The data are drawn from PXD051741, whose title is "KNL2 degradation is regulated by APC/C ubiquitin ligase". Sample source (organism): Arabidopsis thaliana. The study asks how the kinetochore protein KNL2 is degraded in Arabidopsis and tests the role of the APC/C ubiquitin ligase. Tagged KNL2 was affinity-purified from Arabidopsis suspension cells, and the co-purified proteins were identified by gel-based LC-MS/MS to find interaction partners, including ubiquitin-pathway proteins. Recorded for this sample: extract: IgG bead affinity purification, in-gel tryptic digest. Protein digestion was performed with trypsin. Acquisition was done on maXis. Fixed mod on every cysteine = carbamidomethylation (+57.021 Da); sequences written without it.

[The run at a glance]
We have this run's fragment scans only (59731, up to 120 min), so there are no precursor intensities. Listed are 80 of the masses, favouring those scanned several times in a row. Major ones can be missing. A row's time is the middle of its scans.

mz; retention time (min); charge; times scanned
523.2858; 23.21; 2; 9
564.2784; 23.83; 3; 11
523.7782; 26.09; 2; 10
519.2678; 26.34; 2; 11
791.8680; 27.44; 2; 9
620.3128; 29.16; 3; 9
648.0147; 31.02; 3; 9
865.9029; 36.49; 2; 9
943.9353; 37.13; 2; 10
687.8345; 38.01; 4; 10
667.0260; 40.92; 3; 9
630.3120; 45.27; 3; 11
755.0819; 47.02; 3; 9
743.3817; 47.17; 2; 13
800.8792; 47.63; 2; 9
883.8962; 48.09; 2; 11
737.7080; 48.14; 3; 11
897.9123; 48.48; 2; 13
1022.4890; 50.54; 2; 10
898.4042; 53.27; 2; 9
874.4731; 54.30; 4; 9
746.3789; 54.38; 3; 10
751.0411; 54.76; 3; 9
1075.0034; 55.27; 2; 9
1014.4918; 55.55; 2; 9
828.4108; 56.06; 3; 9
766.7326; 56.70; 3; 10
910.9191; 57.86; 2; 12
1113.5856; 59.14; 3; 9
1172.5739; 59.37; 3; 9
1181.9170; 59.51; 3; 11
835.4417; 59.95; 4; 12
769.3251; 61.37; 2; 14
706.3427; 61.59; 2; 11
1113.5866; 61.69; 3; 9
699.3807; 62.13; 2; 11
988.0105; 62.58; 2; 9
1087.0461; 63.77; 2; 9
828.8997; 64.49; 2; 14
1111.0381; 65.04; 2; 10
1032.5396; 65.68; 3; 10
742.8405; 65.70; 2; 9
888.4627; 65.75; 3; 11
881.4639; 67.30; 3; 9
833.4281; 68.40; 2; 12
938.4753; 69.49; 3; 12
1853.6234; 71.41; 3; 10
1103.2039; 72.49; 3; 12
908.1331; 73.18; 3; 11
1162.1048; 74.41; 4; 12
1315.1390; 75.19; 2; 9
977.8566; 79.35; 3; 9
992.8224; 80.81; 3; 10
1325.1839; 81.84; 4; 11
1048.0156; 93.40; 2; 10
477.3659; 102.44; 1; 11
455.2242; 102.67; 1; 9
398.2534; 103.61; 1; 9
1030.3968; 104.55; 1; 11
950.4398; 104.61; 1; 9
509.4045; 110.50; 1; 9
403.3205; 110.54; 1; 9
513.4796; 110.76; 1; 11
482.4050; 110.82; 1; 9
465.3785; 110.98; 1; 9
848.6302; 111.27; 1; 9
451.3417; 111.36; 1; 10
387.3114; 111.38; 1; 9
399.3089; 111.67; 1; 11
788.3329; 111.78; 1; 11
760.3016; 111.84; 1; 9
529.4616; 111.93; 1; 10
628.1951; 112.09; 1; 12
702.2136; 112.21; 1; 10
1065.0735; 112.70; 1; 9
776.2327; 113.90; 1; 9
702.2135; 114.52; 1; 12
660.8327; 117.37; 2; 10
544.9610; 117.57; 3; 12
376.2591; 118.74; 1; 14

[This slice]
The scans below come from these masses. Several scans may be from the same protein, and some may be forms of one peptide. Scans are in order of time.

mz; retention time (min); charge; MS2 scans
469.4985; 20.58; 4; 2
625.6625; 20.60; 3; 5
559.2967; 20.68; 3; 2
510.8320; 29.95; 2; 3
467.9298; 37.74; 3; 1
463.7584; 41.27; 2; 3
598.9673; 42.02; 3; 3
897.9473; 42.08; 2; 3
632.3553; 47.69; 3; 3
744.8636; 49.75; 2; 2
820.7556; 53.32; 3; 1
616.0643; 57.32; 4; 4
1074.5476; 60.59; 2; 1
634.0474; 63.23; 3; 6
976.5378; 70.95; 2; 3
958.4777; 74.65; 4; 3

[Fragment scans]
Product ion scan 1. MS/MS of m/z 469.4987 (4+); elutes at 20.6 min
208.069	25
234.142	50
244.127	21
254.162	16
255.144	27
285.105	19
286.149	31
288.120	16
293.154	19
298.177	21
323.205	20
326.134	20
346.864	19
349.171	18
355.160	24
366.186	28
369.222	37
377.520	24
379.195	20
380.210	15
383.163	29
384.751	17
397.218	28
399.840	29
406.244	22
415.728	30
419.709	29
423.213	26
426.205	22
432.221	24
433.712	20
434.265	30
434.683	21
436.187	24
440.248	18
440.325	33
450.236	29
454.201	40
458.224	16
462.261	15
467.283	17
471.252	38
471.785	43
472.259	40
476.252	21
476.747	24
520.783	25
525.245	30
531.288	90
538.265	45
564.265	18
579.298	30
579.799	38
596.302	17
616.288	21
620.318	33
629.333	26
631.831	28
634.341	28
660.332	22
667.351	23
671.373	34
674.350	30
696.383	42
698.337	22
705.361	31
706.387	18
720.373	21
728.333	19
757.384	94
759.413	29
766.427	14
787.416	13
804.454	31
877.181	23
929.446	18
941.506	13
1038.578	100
Assigned peaks: 1038.58: y10 | 234.14: y2 | 579.80: y11-NH3++ | 471.25: y9++ | 804.45: y8 | 579.30: y11-H2O++ | 434.27: y4 | 631.83: y12++ | 634.34: y6 | 667.35: y13++ | 346.86: y10+++ | 596.30: b7-NH3 | 288.12: int. AES | 462.26: y9-H2O++ | 787.42: y8-NH3 | 941.51: y9
Peptide: AQIAASASHPHVAAESLSK - good
Source protein: Signal recognition particle subunit SRP72 (At1g67680, Q9FXD4)

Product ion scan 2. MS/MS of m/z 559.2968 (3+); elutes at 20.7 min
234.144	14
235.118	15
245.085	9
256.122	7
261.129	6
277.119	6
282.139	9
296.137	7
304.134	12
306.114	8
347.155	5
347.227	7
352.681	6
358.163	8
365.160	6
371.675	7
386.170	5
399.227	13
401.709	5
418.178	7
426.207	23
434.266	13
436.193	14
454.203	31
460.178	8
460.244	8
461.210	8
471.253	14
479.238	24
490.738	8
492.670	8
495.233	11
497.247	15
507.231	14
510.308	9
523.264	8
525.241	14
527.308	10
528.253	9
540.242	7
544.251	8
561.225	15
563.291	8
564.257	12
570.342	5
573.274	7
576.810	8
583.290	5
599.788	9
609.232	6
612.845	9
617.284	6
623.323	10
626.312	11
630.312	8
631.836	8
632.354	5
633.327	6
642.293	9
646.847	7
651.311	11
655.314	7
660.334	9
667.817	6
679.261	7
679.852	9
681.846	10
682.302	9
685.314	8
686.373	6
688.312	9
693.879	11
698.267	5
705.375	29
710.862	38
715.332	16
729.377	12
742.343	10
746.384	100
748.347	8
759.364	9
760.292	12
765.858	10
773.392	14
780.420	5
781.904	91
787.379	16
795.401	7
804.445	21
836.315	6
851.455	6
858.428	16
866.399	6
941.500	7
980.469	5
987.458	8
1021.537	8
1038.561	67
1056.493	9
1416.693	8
Against scan 1, the neutral mass is about 199.10 Da lighter. Recurring here: that scan's y2, y4, y8, y9, y9++, y10 and y12++.
Assigned peaks: 746.38: y15++ | 781.90: y16++ | 1038.56: y10 | 710.86: y14++ | 705.38: y7 | 804.45: y8 | 471.25: y9++ | 773.39: y16-NH3++ | 234.14: y2 | 434.27: y4 | 623.32: y12-NH3++ | 1021.54: y10-NH3 | 631.84: y12++ | 941.50: y9 | 296.14: int. ASH | 347.23: y3
Peptide: IAASASHPHVAAESLSK - firm
Source protein: Signal recognition particle subunit SRP72 (At1g67680, Q9FXD4)

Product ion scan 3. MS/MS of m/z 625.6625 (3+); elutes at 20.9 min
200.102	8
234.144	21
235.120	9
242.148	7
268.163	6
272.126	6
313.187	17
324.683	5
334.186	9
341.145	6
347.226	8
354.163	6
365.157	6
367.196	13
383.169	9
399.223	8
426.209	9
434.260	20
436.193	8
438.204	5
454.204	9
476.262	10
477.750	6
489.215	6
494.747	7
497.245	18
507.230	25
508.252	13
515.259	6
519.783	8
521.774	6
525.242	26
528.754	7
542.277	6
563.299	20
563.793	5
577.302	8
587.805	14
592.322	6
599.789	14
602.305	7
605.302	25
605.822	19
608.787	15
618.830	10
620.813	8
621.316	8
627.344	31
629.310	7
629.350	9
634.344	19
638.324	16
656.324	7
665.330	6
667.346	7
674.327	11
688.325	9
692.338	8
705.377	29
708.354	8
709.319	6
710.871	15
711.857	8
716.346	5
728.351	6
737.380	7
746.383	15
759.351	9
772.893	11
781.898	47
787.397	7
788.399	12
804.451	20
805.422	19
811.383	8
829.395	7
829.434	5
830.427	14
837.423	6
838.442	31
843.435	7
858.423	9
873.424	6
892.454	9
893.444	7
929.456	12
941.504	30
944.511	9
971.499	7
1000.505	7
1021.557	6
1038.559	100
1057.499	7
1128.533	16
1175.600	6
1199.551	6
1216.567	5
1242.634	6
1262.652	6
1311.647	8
The same neutral mass as scan 1, in a different charge state and at about the same time. Shared peaks include scan 1's y2, y4, y6, y8, y9, y10 and y13++.
Assigned peaks: 1038.56: y10 | 781.90: y16++ | 838.44: y17++ | 941.50: y9 | 705.38: y7 | 605.30: int. PHVAAE | 234.14: y2 | 563.30: y5 | 434.26: y4 | 804.45: y8 | 634.34: y6 | 313.19: b3 | 710.87: y14++ | 746.38: y15++ | 367.20: b4-NH3 | 772.89: y16-H2O++ | 476.26: int. PHVAA | 383.17: int. SASH | 334.19: int. PHV | 235.12: int. HP | 519.78: y10++ | 347.23: y3 | 621.32: b13++ | 577.30: b12-NH3++ | 200.10: b2 | 667.35: y13++ | 737.38: y15-H2O++ | 242.15: int. QI | 1262.65: y12 | 1175.60: y11 | 837.42: b9 | 272.13: int. AAE | 829.43: y17-H2O++
Peptide: AQIAASASHPHVAAESLSK - firm
Source protein: Signal recognition particle subunit SRP72 (At1g67680, Q9FXD4)

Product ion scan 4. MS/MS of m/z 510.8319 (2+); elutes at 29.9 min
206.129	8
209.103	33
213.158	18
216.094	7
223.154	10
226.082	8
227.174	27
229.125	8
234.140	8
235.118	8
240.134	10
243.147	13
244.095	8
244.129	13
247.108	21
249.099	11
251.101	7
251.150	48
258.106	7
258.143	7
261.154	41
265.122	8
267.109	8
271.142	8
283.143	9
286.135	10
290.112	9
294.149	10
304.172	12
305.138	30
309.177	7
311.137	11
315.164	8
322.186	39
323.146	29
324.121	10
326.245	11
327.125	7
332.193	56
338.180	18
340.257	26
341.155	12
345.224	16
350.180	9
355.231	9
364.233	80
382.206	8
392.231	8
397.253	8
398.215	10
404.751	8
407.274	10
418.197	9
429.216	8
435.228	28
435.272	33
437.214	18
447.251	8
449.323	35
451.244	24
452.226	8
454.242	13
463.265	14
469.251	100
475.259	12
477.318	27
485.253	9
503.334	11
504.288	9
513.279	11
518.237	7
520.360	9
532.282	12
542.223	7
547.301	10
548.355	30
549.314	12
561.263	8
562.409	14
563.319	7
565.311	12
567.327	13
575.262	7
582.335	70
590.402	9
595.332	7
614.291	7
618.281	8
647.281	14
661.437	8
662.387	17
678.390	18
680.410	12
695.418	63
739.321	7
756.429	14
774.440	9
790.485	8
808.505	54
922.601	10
Assigned peaks: 469.25: y4 | 364.23: int. LLH | 582.34: y5 | 695.42: y6 | 332.19: y3 | 808.51: y7 | 261.15: y2 | 322.19: int. LHA | 435.27: int. LLHA | 323.15: int. HAN | 477.32: int. LLLH | 340.26: int. LLL | 451.24: y4-H2O | 678.39: y6-NH3 | 213.16: b2 | 244.13: y2-NH3 | 243.15: y2-H2O | 565.31: y5-NH3 | 326.25: b3 | 315.16: y3-NH3 | 452.23: y4-NH3 | 404.75: y7++
Peptide: VLLLLHANK - firm
Source protein: Signal recognition particle subunit SRP72 (At1g67680, Q9FXD4)

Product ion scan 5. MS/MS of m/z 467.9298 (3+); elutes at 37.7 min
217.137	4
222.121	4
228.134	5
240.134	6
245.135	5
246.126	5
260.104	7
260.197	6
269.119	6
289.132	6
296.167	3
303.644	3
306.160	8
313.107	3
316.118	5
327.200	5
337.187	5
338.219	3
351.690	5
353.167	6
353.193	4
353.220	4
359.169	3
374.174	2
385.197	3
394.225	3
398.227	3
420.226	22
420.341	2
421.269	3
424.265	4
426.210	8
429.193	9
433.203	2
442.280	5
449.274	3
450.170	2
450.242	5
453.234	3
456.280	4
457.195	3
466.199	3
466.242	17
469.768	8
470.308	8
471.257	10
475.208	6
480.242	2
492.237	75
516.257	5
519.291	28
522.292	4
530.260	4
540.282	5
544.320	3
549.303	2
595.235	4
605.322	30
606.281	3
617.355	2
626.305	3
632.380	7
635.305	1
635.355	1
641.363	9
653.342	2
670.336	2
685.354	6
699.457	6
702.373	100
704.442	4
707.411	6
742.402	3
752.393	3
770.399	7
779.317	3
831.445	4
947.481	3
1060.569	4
Assigned peaks: 519.29: y4 | 420.23: y3 | 770.40: b7 | 632.38: y5 | 260.20: y2 | 1060.57: y9 | 742.40: a7 | 947.48: y8 | 752.39: b7-H2O
Peptide: VNKLDEALVCLK - good
Source protein: Signal recognition particle subunit SRP72 (At1g67680, Q9FXD4)

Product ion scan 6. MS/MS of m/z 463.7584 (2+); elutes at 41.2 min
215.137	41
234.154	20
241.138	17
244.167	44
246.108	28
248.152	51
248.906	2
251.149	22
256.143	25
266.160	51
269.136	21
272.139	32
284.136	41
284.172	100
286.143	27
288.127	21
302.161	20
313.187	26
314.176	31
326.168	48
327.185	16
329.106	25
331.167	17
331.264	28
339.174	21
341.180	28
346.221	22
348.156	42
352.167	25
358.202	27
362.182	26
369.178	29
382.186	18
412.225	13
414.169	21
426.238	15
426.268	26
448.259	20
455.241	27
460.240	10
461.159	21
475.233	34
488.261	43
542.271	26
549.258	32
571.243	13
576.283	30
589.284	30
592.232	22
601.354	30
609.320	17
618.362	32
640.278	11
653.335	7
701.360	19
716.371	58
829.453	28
Assigned peaks: 284.17: y2 | 716.37: y6 | 266.16: y2-H2O | 326.17: b3 | 488.26: y4 | 601.35: y5 | 829.45: y7 | 455.24: prec-NH3++
Peptide: PIDLGFHK - firm
Source protein: Signal recognition particle subunit SRP72 (At1g67680, Q9FXD4)

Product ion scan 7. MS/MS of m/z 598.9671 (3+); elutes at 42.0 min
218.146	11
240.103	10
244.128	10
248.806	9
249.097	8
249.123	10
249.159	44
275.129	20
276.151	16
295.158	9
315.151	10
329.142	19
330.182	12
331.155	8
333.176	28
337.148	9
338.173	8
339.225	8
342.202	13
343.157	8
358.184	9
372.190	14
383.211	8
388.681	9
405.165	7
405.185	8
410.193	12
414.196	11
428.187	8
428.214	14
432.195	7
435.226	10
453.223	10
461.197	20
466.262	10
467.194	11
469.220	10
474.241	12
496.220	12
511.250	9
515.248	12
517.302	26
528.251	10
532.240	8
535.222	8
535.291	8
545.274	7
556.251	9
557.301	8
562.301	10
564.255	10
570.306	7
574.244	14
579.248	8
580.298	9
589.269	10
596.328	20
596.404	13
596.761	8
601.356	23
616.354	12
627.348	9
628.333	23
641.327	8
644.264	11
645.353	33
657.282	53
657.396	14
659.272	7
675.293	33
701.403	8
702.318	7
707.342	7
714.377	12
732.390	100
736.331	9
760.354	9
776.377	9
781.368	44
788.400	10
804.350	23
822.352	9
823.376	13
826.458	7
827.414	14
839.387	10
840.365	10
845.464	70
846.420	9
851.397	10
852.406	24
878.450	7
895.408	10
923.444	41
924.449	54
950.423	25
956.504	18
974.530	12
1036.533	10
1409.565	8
Assigned peaks: 732.39: y7 | 845.46: y8 | 657.28: b6-H2O | 675.29: b6 | 645.35: y6 | 333.18: y3 | 517.30: y5 | 950.42: b8 | 628.33: y6-NH3 | 804.35: b7-H2O | 329.14: b6-H2O++ | 956.50: y9-NH3 | 574.24: b5 | 428.21: int. QALD | 714.38: y7-H2O | 467.19: b8-NH3++ | 218.15: y2 | 244.13: b2 | 776.38: y14++ | 822.35: b7 | 627.35: y6-H2O | 358.18: y7-NH3++ | 331.16: a3
Peptide: DKDSQTFQLSQALDAK - firm
Source protein: Signal recognition particle subunit SRP72 (At1g67680, Q9FXD4)

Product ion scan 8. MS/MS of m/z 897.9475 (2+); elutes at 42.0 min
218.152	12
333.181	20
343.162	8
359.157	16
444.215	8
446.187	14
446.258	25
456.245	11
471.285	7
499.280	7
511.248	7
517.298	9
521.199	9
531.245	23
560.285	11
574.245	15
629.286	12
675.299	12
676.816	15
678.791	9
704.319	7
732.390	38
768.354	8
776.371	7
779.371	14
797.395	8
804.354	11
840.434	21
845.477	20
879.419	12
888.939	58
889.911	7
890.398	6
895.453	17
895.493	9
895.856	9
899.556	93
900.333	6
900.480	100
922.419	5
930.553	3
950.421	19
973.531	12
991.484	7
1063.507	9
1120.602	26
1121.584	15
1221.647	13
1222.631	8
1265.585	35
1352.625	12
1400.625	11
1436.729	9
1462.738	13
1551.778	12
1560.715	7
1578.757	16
Same neutral mass as scan 7, at another charge and at about the same time. The peaks in common include that scan's b6, b8, y2, y3, y5, y7, y8 and y14++.
Assigned peaks: 888.94: prec-H2O++ | 732.39: y7 | 1120.60: y10 | 446.26: y4 | 840.43: y15++ | 845.48: y8 | 333.18: y3 | 950.42: b8 | 359.16: b3 | 574.25: b5 | 446.19: b4 | 1221.65: y11 | 1462.74: b13 | 218.15: y2 | 1551.78: y14 | 675.30: b6 | 973.53: y9 | 804.35: b7-H2O | 517.30: y5 | 1063.51: b9 | 1436.73: y13 | 1560.72: b14-NH3 | 776.37: y14++ | 499.28: y5-H2O
Peptide: DKDSQTFQLSQALDAK - firm
Source protein: Signal recognition particle subunit SRP72 (At1g67680, Q9FXD4)

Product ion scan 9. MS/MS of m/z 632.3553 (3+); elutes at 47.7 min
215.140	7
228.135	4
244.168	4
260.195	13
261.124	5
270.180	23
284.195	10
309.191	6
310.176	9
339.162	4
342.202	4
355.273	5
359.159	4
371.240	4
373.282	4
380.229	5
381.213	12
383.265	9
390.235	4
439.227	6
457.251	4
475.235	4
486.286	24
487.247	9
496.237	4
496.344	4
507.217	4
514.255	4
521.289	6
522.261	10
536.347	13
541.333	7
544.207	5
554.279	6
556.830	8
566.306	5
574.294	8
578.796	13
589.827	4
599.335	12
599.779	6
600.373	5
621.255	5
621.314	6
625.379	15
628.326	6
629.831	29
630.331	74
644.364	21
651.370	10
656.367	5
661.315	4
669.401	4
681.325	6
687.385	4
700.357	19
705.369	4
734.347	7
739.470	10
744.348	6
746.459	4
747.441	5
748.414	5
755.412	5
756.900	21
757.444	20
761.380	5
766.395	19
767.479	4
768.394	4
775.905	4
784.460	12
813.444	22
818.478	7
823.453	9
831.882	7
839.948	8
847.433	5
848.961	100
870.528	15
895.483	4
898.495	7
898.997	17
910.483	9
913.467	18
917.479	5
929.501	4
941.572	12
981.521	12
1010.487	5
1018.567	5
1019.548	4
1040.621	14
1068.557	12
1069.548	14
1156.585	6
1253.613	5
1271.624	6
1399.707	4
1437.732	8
Assigned peaks: 848.96: y14++ | 270.18: b3 | 813.44: y13++ | 756.90: y12++ | 700.36: y11++ | 766.40: y6 | 913.47: y7 | 578.80: y9++ | 536.35: y4 | 260.20: y2 | 599.34: y15+++ | 651.37: y5 | 739.47: b7 | 284.20: int. VAL | 487.25: int. KDDK | 383.27: b4 | 839.95: y14-H2O++ | 898.50: y15++ | 1271.62: y10 | 1156.59: y9 | 521.29: y8++ | 1253.61: y10-H2O | 566.31: y14+++ | 1399.71: y11 | 390.24: int. YLI | 373.28: y3 | 496.34: b5
Peptide: VVALIKDDKFDDYLIK - firm
Source protein: Signal recognition particle subunit SRP72 (At1g67680, Q9FXD4)

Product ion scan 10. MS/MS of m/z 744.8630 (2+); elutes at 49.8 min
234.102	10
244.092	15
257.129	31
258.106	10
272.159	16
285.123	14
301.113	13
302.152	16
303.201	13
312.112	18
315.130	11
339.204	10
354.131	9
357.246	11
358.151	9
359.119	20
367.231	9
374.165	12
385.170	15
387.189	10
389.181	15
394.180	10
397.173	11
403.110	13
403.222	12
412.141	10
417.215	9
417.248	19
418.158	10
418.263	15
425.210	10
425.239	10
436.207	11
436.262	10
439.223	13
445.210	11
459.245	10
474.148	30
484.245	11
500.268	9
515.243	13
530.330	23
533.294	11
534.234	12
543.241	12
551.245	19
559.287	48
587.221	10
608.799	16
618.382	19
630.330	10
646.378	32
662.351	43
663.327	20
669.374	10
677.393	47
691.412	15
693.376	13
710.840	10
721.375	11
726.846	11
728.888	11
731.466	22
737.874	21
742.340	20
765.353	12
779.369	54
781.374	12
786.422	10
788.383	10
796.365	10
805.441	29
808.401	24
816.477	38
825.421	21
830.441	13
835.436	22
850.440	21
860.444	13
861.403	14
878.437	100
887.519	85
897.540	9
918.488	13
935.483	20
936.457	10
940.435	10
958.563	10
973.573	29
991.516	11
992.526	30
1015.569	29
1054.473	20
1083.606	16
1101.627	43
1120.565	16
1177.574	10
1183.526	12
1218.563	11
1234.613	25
Assigned peaks: 887.52: y9 | 816.48: y8 | 646.38: y6 | 474.15: b5 | 1015.57: y11 | 359.12: b4 | 244.09: b3 | 418.26: y4 | 533.29: y5 | 958.56: y10
Peptide: AGDN[Deamidated]DGAAAVLDSAIK - firm
Source protein: Signal recognition particle subunit SRP72 (At1g67680, Q9FXD4)

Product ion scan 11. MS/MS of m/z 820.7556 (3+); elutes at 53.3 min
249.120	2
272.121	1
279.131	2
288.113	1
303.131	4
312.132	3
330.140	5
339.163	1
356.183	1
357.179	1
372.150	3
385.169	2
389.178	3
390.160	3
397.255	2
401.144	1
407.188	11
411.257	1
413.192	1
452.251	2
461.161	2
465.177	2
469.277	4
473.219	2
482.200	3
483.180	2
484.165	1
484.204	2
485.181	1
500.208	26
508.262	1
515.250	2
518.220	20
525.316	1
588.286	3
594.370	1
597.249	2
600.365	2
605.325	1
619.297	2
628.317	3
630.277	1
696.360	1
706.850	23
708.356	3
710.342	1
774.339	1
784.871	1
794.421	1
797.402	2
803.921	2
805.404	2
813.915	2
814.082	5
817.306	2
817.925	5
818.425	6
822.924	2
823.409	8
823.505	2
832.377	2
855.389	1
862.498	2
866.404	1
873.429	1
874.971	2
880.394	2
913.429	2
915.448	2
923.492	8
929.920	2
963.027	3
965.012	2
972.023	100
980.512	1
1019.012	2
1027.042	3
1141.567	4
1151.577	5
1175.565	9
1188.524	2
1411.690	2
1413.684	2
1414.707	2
Assigned peaks: 972.02: y17++ | 500.21: b5-H2O | 518.22: b5 | 923.49: y16++ | 818.43: y14-NH3++ isotope | 330.14: int. NSQ | 817.93: y14-NH3++ | 303.13: b3 | 1027.04: y18-H2O++ | 312.13: int. NSQ-H2O | 390.16: b4 | 372.15: b4-H2O | 963.03: y17-H2O++ | 874.97: y15++ | 397.26: y3 | 862.50: y7 | 605.33: int. PPPAIE | 525.32: y4
Peptide: TSNSQPPPAIEDLFTSLHQHIK - good
Source protein: Signal recognition particle subunit SRP72 (At1g67680, Q9FXD4)

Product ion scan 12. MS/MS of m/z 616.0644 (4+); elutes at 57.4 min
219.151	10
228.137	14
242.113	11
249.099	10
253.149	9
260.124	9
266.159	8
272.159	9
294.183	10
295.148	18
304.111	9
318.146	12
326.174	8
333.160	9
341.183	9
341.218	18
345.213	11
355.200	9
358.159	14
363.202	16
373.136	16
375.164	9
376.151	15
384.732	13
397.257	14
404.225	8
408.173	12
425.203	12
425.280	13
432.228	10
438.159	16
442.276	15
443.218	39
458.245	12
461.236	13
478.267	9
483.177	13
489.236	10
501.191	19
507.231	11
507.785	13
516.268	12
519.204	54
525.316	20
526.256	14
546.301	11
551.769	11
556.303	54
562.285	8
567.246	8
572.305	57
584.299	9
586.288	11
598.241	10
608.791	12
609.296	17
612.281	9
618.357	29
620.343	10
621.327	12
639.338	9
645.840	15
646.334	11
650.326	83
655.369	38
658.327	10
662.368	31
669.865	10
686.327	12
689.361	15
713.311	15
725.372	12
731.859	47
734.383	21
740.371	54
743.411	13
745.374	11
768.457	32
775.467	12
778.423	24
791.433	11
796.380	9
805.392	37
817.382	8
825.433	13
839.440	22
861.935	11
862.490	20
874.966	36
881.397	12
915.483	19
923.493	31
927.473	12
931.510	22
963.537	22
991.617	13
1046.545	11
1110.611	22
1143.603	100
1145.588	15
Relative to scan 11, the neutral mass is about 0.98 Da heavier. Shared peaks include scan 11's y3, y4, y7, y15++ and y16++. Moved by the same mass: that scan's b3 to 304.11, b5 to 519.20.
Assigned peaks: 519.20: b5 | 874.97: y15++ | 662.37: y5 | 923.49: y16++ | 963.54: y8 | 1110.61: y9 | 734.38: y12++ | 862.49: y7 | 525.32: y4 | 501.19: b5-H2O | 363.20: int. PPPA | 373.14: b4-H2O | 713.31: b7 | 358.16: int. IED | 397.26: y3 | 881.40: b9 | 775.47: y6 | 725.37: y12-H2O++ | 516.27: int. LHQH | 598.24: b6-H2O | 669.87: y11++ | 304.11: b3 | 639.34: int. PAIEDL
Peptide: TSN[Deamidated]SQPPPAIEDLFTSLHQHIK - good
Source protein: Signal recognition particle subunit SRP72 (At1g67680, Q9FXD4)

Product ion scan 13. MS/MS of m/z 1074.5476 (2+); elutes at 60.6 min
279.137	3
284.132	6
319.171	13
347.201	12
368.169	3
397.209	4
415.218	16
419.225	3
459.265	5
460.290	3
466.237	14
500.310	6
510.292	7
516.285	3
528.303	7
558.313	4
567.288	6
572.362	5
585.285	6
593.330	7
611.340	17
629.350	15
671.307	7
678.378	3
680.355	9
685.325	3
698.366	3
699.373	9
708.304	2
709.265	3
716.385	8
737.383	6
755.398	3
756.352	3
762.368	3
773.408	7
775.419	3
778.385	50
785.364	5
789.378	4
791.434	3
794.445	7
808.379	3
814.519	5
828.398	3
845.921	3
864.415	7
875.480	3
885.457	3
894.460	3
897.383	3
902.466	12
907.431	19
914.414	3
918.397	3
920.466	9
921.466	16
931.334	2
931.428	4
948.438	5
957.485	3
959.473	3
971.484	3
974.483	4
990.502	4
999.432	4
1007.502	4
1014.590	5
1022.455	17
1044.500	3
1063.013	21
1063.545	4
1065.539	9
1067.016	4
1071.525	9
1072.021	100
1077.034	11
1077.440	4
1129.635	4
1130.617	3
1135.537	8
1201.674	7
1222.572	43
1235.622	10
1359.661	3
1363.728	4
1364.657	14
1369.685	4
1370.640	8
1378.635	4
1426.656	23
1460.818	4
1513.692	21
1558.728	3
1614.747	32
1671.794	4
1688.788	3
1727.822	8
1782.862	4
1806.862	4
Assigned peaks: 347.20: y3 | 1065.54: prec-H2O++ | 814.52: y7 | 948.44: b8 | 1014.59: y9 | 785.36: b7 | 1363.73: y12 | 1129.64: y10 | 974.48: y17++ | 931.43: b8-NH3 | 1671.79: b15-NH3 | 460.29: y4 | 1688.79: b15 | 1558.73: b14-NH3
Peptide: SLIENNNYADAEQLLLTAR - speculative
Source protein: Signal recognition particle subunit SRP72 (At1g67680, Q9FXD4), if the peptide is right

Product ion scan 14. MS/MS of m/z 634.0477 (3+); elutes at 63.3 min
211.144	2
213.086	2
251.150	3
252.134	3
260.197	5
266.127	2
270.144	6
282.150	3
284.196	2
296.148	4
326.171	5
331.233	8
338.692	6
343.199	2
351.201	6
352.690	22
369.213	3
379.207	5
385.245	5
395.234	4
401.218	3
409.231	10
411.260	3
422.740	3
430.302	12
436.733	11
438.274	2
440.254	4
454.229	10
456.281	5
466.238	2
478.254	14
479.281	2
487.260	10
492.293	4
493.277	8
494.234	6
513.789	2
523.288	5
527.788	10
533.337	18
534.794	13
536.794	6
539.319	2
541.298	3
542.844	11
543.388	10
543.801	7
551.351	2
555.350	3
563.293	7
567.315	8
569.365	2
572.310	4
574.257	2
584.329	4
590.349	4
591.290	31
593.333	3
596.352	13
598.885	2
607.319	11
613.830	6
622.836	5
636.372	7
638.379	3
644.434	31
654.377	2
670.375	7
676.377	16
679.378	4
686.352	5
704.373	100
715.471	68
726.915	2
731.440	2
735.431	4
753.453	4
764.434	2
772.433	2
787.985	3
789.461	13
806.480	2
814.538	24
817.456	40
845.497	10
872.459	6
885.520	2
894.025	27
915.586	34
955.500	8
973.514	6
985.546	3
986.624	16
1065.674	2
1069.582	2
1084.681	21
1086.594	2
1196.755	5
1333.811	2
Assigned peaks: 704.37: b6 | 715.47: y7 | 817.46: b7 | 915.59: y9 | 591.29: int. PDIQH | 644.43: y6 | 894.03: y17++ | 814.54: y8 | 352.69: b6++ | 533.34: y11-H2O++ | 676.38: a6 | 986.62: y10 | 534.79: b10-H2O++ | 596.35: y17+++ | 789.46: a7 | 430.30: y4 | 409.23: b7++ | 454.23: int. PDIQ | 543.39: y5 | 845.50: y16++ | 331.23: y3 | 567.32: b5 | 493.28: b9++ | 670.38: b13-H2O++ | 543.80: b10++ | 270.14: int. PAT | 494.23: int. DIQH | 260.20: y2 | 385.25: int. VATI | 379.21: int. IQH | 326.17: b3 | 1196.76: y12 | 492.29: int. IQHL | 440.25: int. PATVA | 679.38: b13++ | 584.33: b11-H2O++ | 369.21: int. PATV | 252.13: int. PAT-H2O | 593.33: b11++ | 541.30: int. PATVAT | 985.55: b9 | 251.15: int. HL | 787.99: y15++ | 1086.59: b10 | 1065.67: y11-H2O | 213.09: int. PD | 211.14: b2 | 343.20: int. ATVA | 726.92: b14-H2O++ | 539.32: a5 | 731.44: y14++ | 284.20: int. IVA | 1333.81: y13 | 266.13: int. QH | 598.89: y12++
Peptide: IPDIQHLPATVATIVALK - firm
Source protein: Signal recognition particle subunit SRP72 (At1g67680, Q9FXD4)

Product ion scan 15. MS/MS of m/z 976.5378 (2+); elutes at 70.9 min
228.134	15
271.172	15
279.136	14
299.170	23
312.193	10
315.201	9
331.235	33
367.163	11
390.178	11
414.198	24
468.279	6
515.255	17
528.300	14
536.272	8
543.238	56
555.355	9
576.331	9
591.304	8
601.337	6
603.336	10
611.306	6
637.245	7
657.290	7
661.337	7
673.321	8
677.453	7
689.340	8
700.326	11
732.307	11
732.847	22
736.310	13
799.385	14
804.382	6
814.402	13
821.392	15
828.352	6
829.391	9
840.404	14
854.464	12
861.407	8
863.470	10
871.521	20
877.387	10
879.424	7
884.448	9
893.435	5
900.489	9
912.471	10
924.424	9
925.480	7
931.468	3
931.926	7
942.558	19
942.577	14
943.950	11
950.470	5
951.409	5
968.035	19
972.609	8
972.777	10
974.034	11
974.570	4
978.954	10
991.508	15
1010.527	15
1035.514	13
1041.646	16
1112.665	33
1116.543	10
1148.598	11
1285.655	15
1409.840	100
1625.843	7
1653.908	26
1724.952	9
Assigned peaks: 1409.84: y14 | 543.24: b5 | 1112.67: y11 | 331.24: y3 | 1653.91: y16 | 414.20: b4 | 299.17: b3 | 871.52: y8 | 968.04: prec-NH3++ | 942.56: y9 | 1041.65: y10 | 271.17: a3 | 228.13: b2 | 1010.53: b10 | 840.40: b8 | 854.46: y17-NH3++ | 1724.95: y17 | 468.28: int. PSLAV | 893.44: b9-H2O
Peptide: NLADEPSLAVAVNN[Deamidated]LVALK - tentative / NLADEPSLAVAVN[Deamidated]NLVALK - tentative
Positional isomers that this scan does not fully resolve.
Source protein: Signal recognition particle subunit SRP72 (At1g67680, Q9FXD4)

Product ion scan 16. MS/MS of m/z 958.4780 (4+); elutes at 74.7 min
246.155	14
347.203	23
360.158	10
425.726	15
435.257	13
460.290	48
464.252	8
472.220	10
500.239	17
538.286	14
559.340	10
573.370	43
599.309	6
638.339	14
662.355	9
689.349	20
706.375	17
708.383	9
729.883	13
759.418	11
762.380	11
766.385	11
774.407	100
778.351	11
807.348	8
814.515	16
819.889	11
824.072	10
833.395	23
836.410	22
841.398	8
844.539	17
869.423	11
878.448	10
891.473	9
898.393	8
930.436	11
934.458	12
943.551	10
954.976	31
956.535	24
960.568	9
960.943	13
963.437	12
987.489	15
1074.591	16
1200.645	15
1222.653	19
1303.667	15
Assigned peaks: 460.29: y4 | 573.37: y5 | 833.40: b15-H2O++ | 347.20: y3 | 1074.59: b10 | 814.52: y7 | 1200.65: y11 | 246.16: y2 | 762.38: b14++ | 943.55: y8
Peptide: IKPTSSFELAYNTACSLIENNNYADAEQLLLTAR - good
Source protein: Signal recognition particle subunit SRP72 (At1g67680, Q9FXD4)

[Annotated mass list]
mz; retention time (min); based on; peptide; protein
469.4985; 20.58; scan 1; AQIAASASHPHVAAESLSK; Signal recognition particle subunit SRP72 (Q9FXD4)
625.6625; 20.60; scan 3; AQIAASASHPHVAAESLSK; Signal recognition particle subunit SRP72 (Q9FXD4)
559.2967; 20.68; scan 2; IAASASHPHVAAESLSK; Signal recognition particle subunit SRP72 (Q9FXD4)
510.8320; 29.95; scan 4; VLLLLHANK; Signal recognition particle subunit SRP72 (Q9FXD4)
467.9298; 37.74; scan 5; VNKLDEALVCLK; Signal recognition particle subunit SRP72 (Q9FXD4)
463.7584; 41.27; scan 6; PIDLGFHK; Signal recognition particle subunit SRP72 (Q9FXD4)
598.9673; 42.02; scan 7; DKDSQTFQLSQALDAK; Signal recognition particle subunit SRP72 (Q9FXD4)
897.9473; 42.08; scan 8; DKDSQTFQLSQALDAK; Signal recognition particle subunit SRP72 (Q9FXD4)
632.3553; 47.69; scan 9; VVALIKDDKFDDYLIK; Signal recognition particle subunit SRP72 (Q9FXD4)
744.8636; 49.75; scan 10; AGDN[Deamidated]DGAAAVLDSAIK; Signal recognition particle subunit SRP72 (Q9FXD4)
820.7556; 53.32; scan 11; TSNSQPPPAIEDLFTSLHQHIK; Signal recognition particle subunit SRP72 (Q9FXD4)
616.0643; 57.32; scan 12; TSN[Deamidated]SQPPPAIEDLFTSLHQHIK; Signal recognition particle subunit SRP72 (Q9FXD4)
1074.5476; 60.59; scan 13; SLIENNNYADAEQLLLTAR (only a guess); Signal recognition particle subunit SRP72 (Q9FXD4), if the peptide is right
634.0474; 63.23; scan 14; IPDIQHLPATVATIVALK; Signal recognition particle subunit SRP72 (Q9FXD4)
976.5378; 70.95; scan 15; NLADEPSLAVAVNN[Deamidated]LVALK (site uncertain); Signal recognition particle subunit SRP72 (Q9FXD4)
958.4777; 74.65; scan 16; IKPTSSFELAYNTACSLIENNNYADAEQLLLTAR; Signal recognition particle subunit SRP72 (Q9FXD4)

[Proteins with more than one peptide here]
- Scans 1, 2, 3, 4, 5, 6, 7, 8, 9, 10, 11, 12, 14, 15 and 16: 12 peptides of Signal recognition particle subunit SRP72 (At1g67680, Q9FXD4). These scans cover residues 11-32, 61-76, 94-101, 108-119, 185-218, 272-290, 307-322, 336-344, 405-441 and 444-459 of its 664 residues. Scan 13 may belong here too.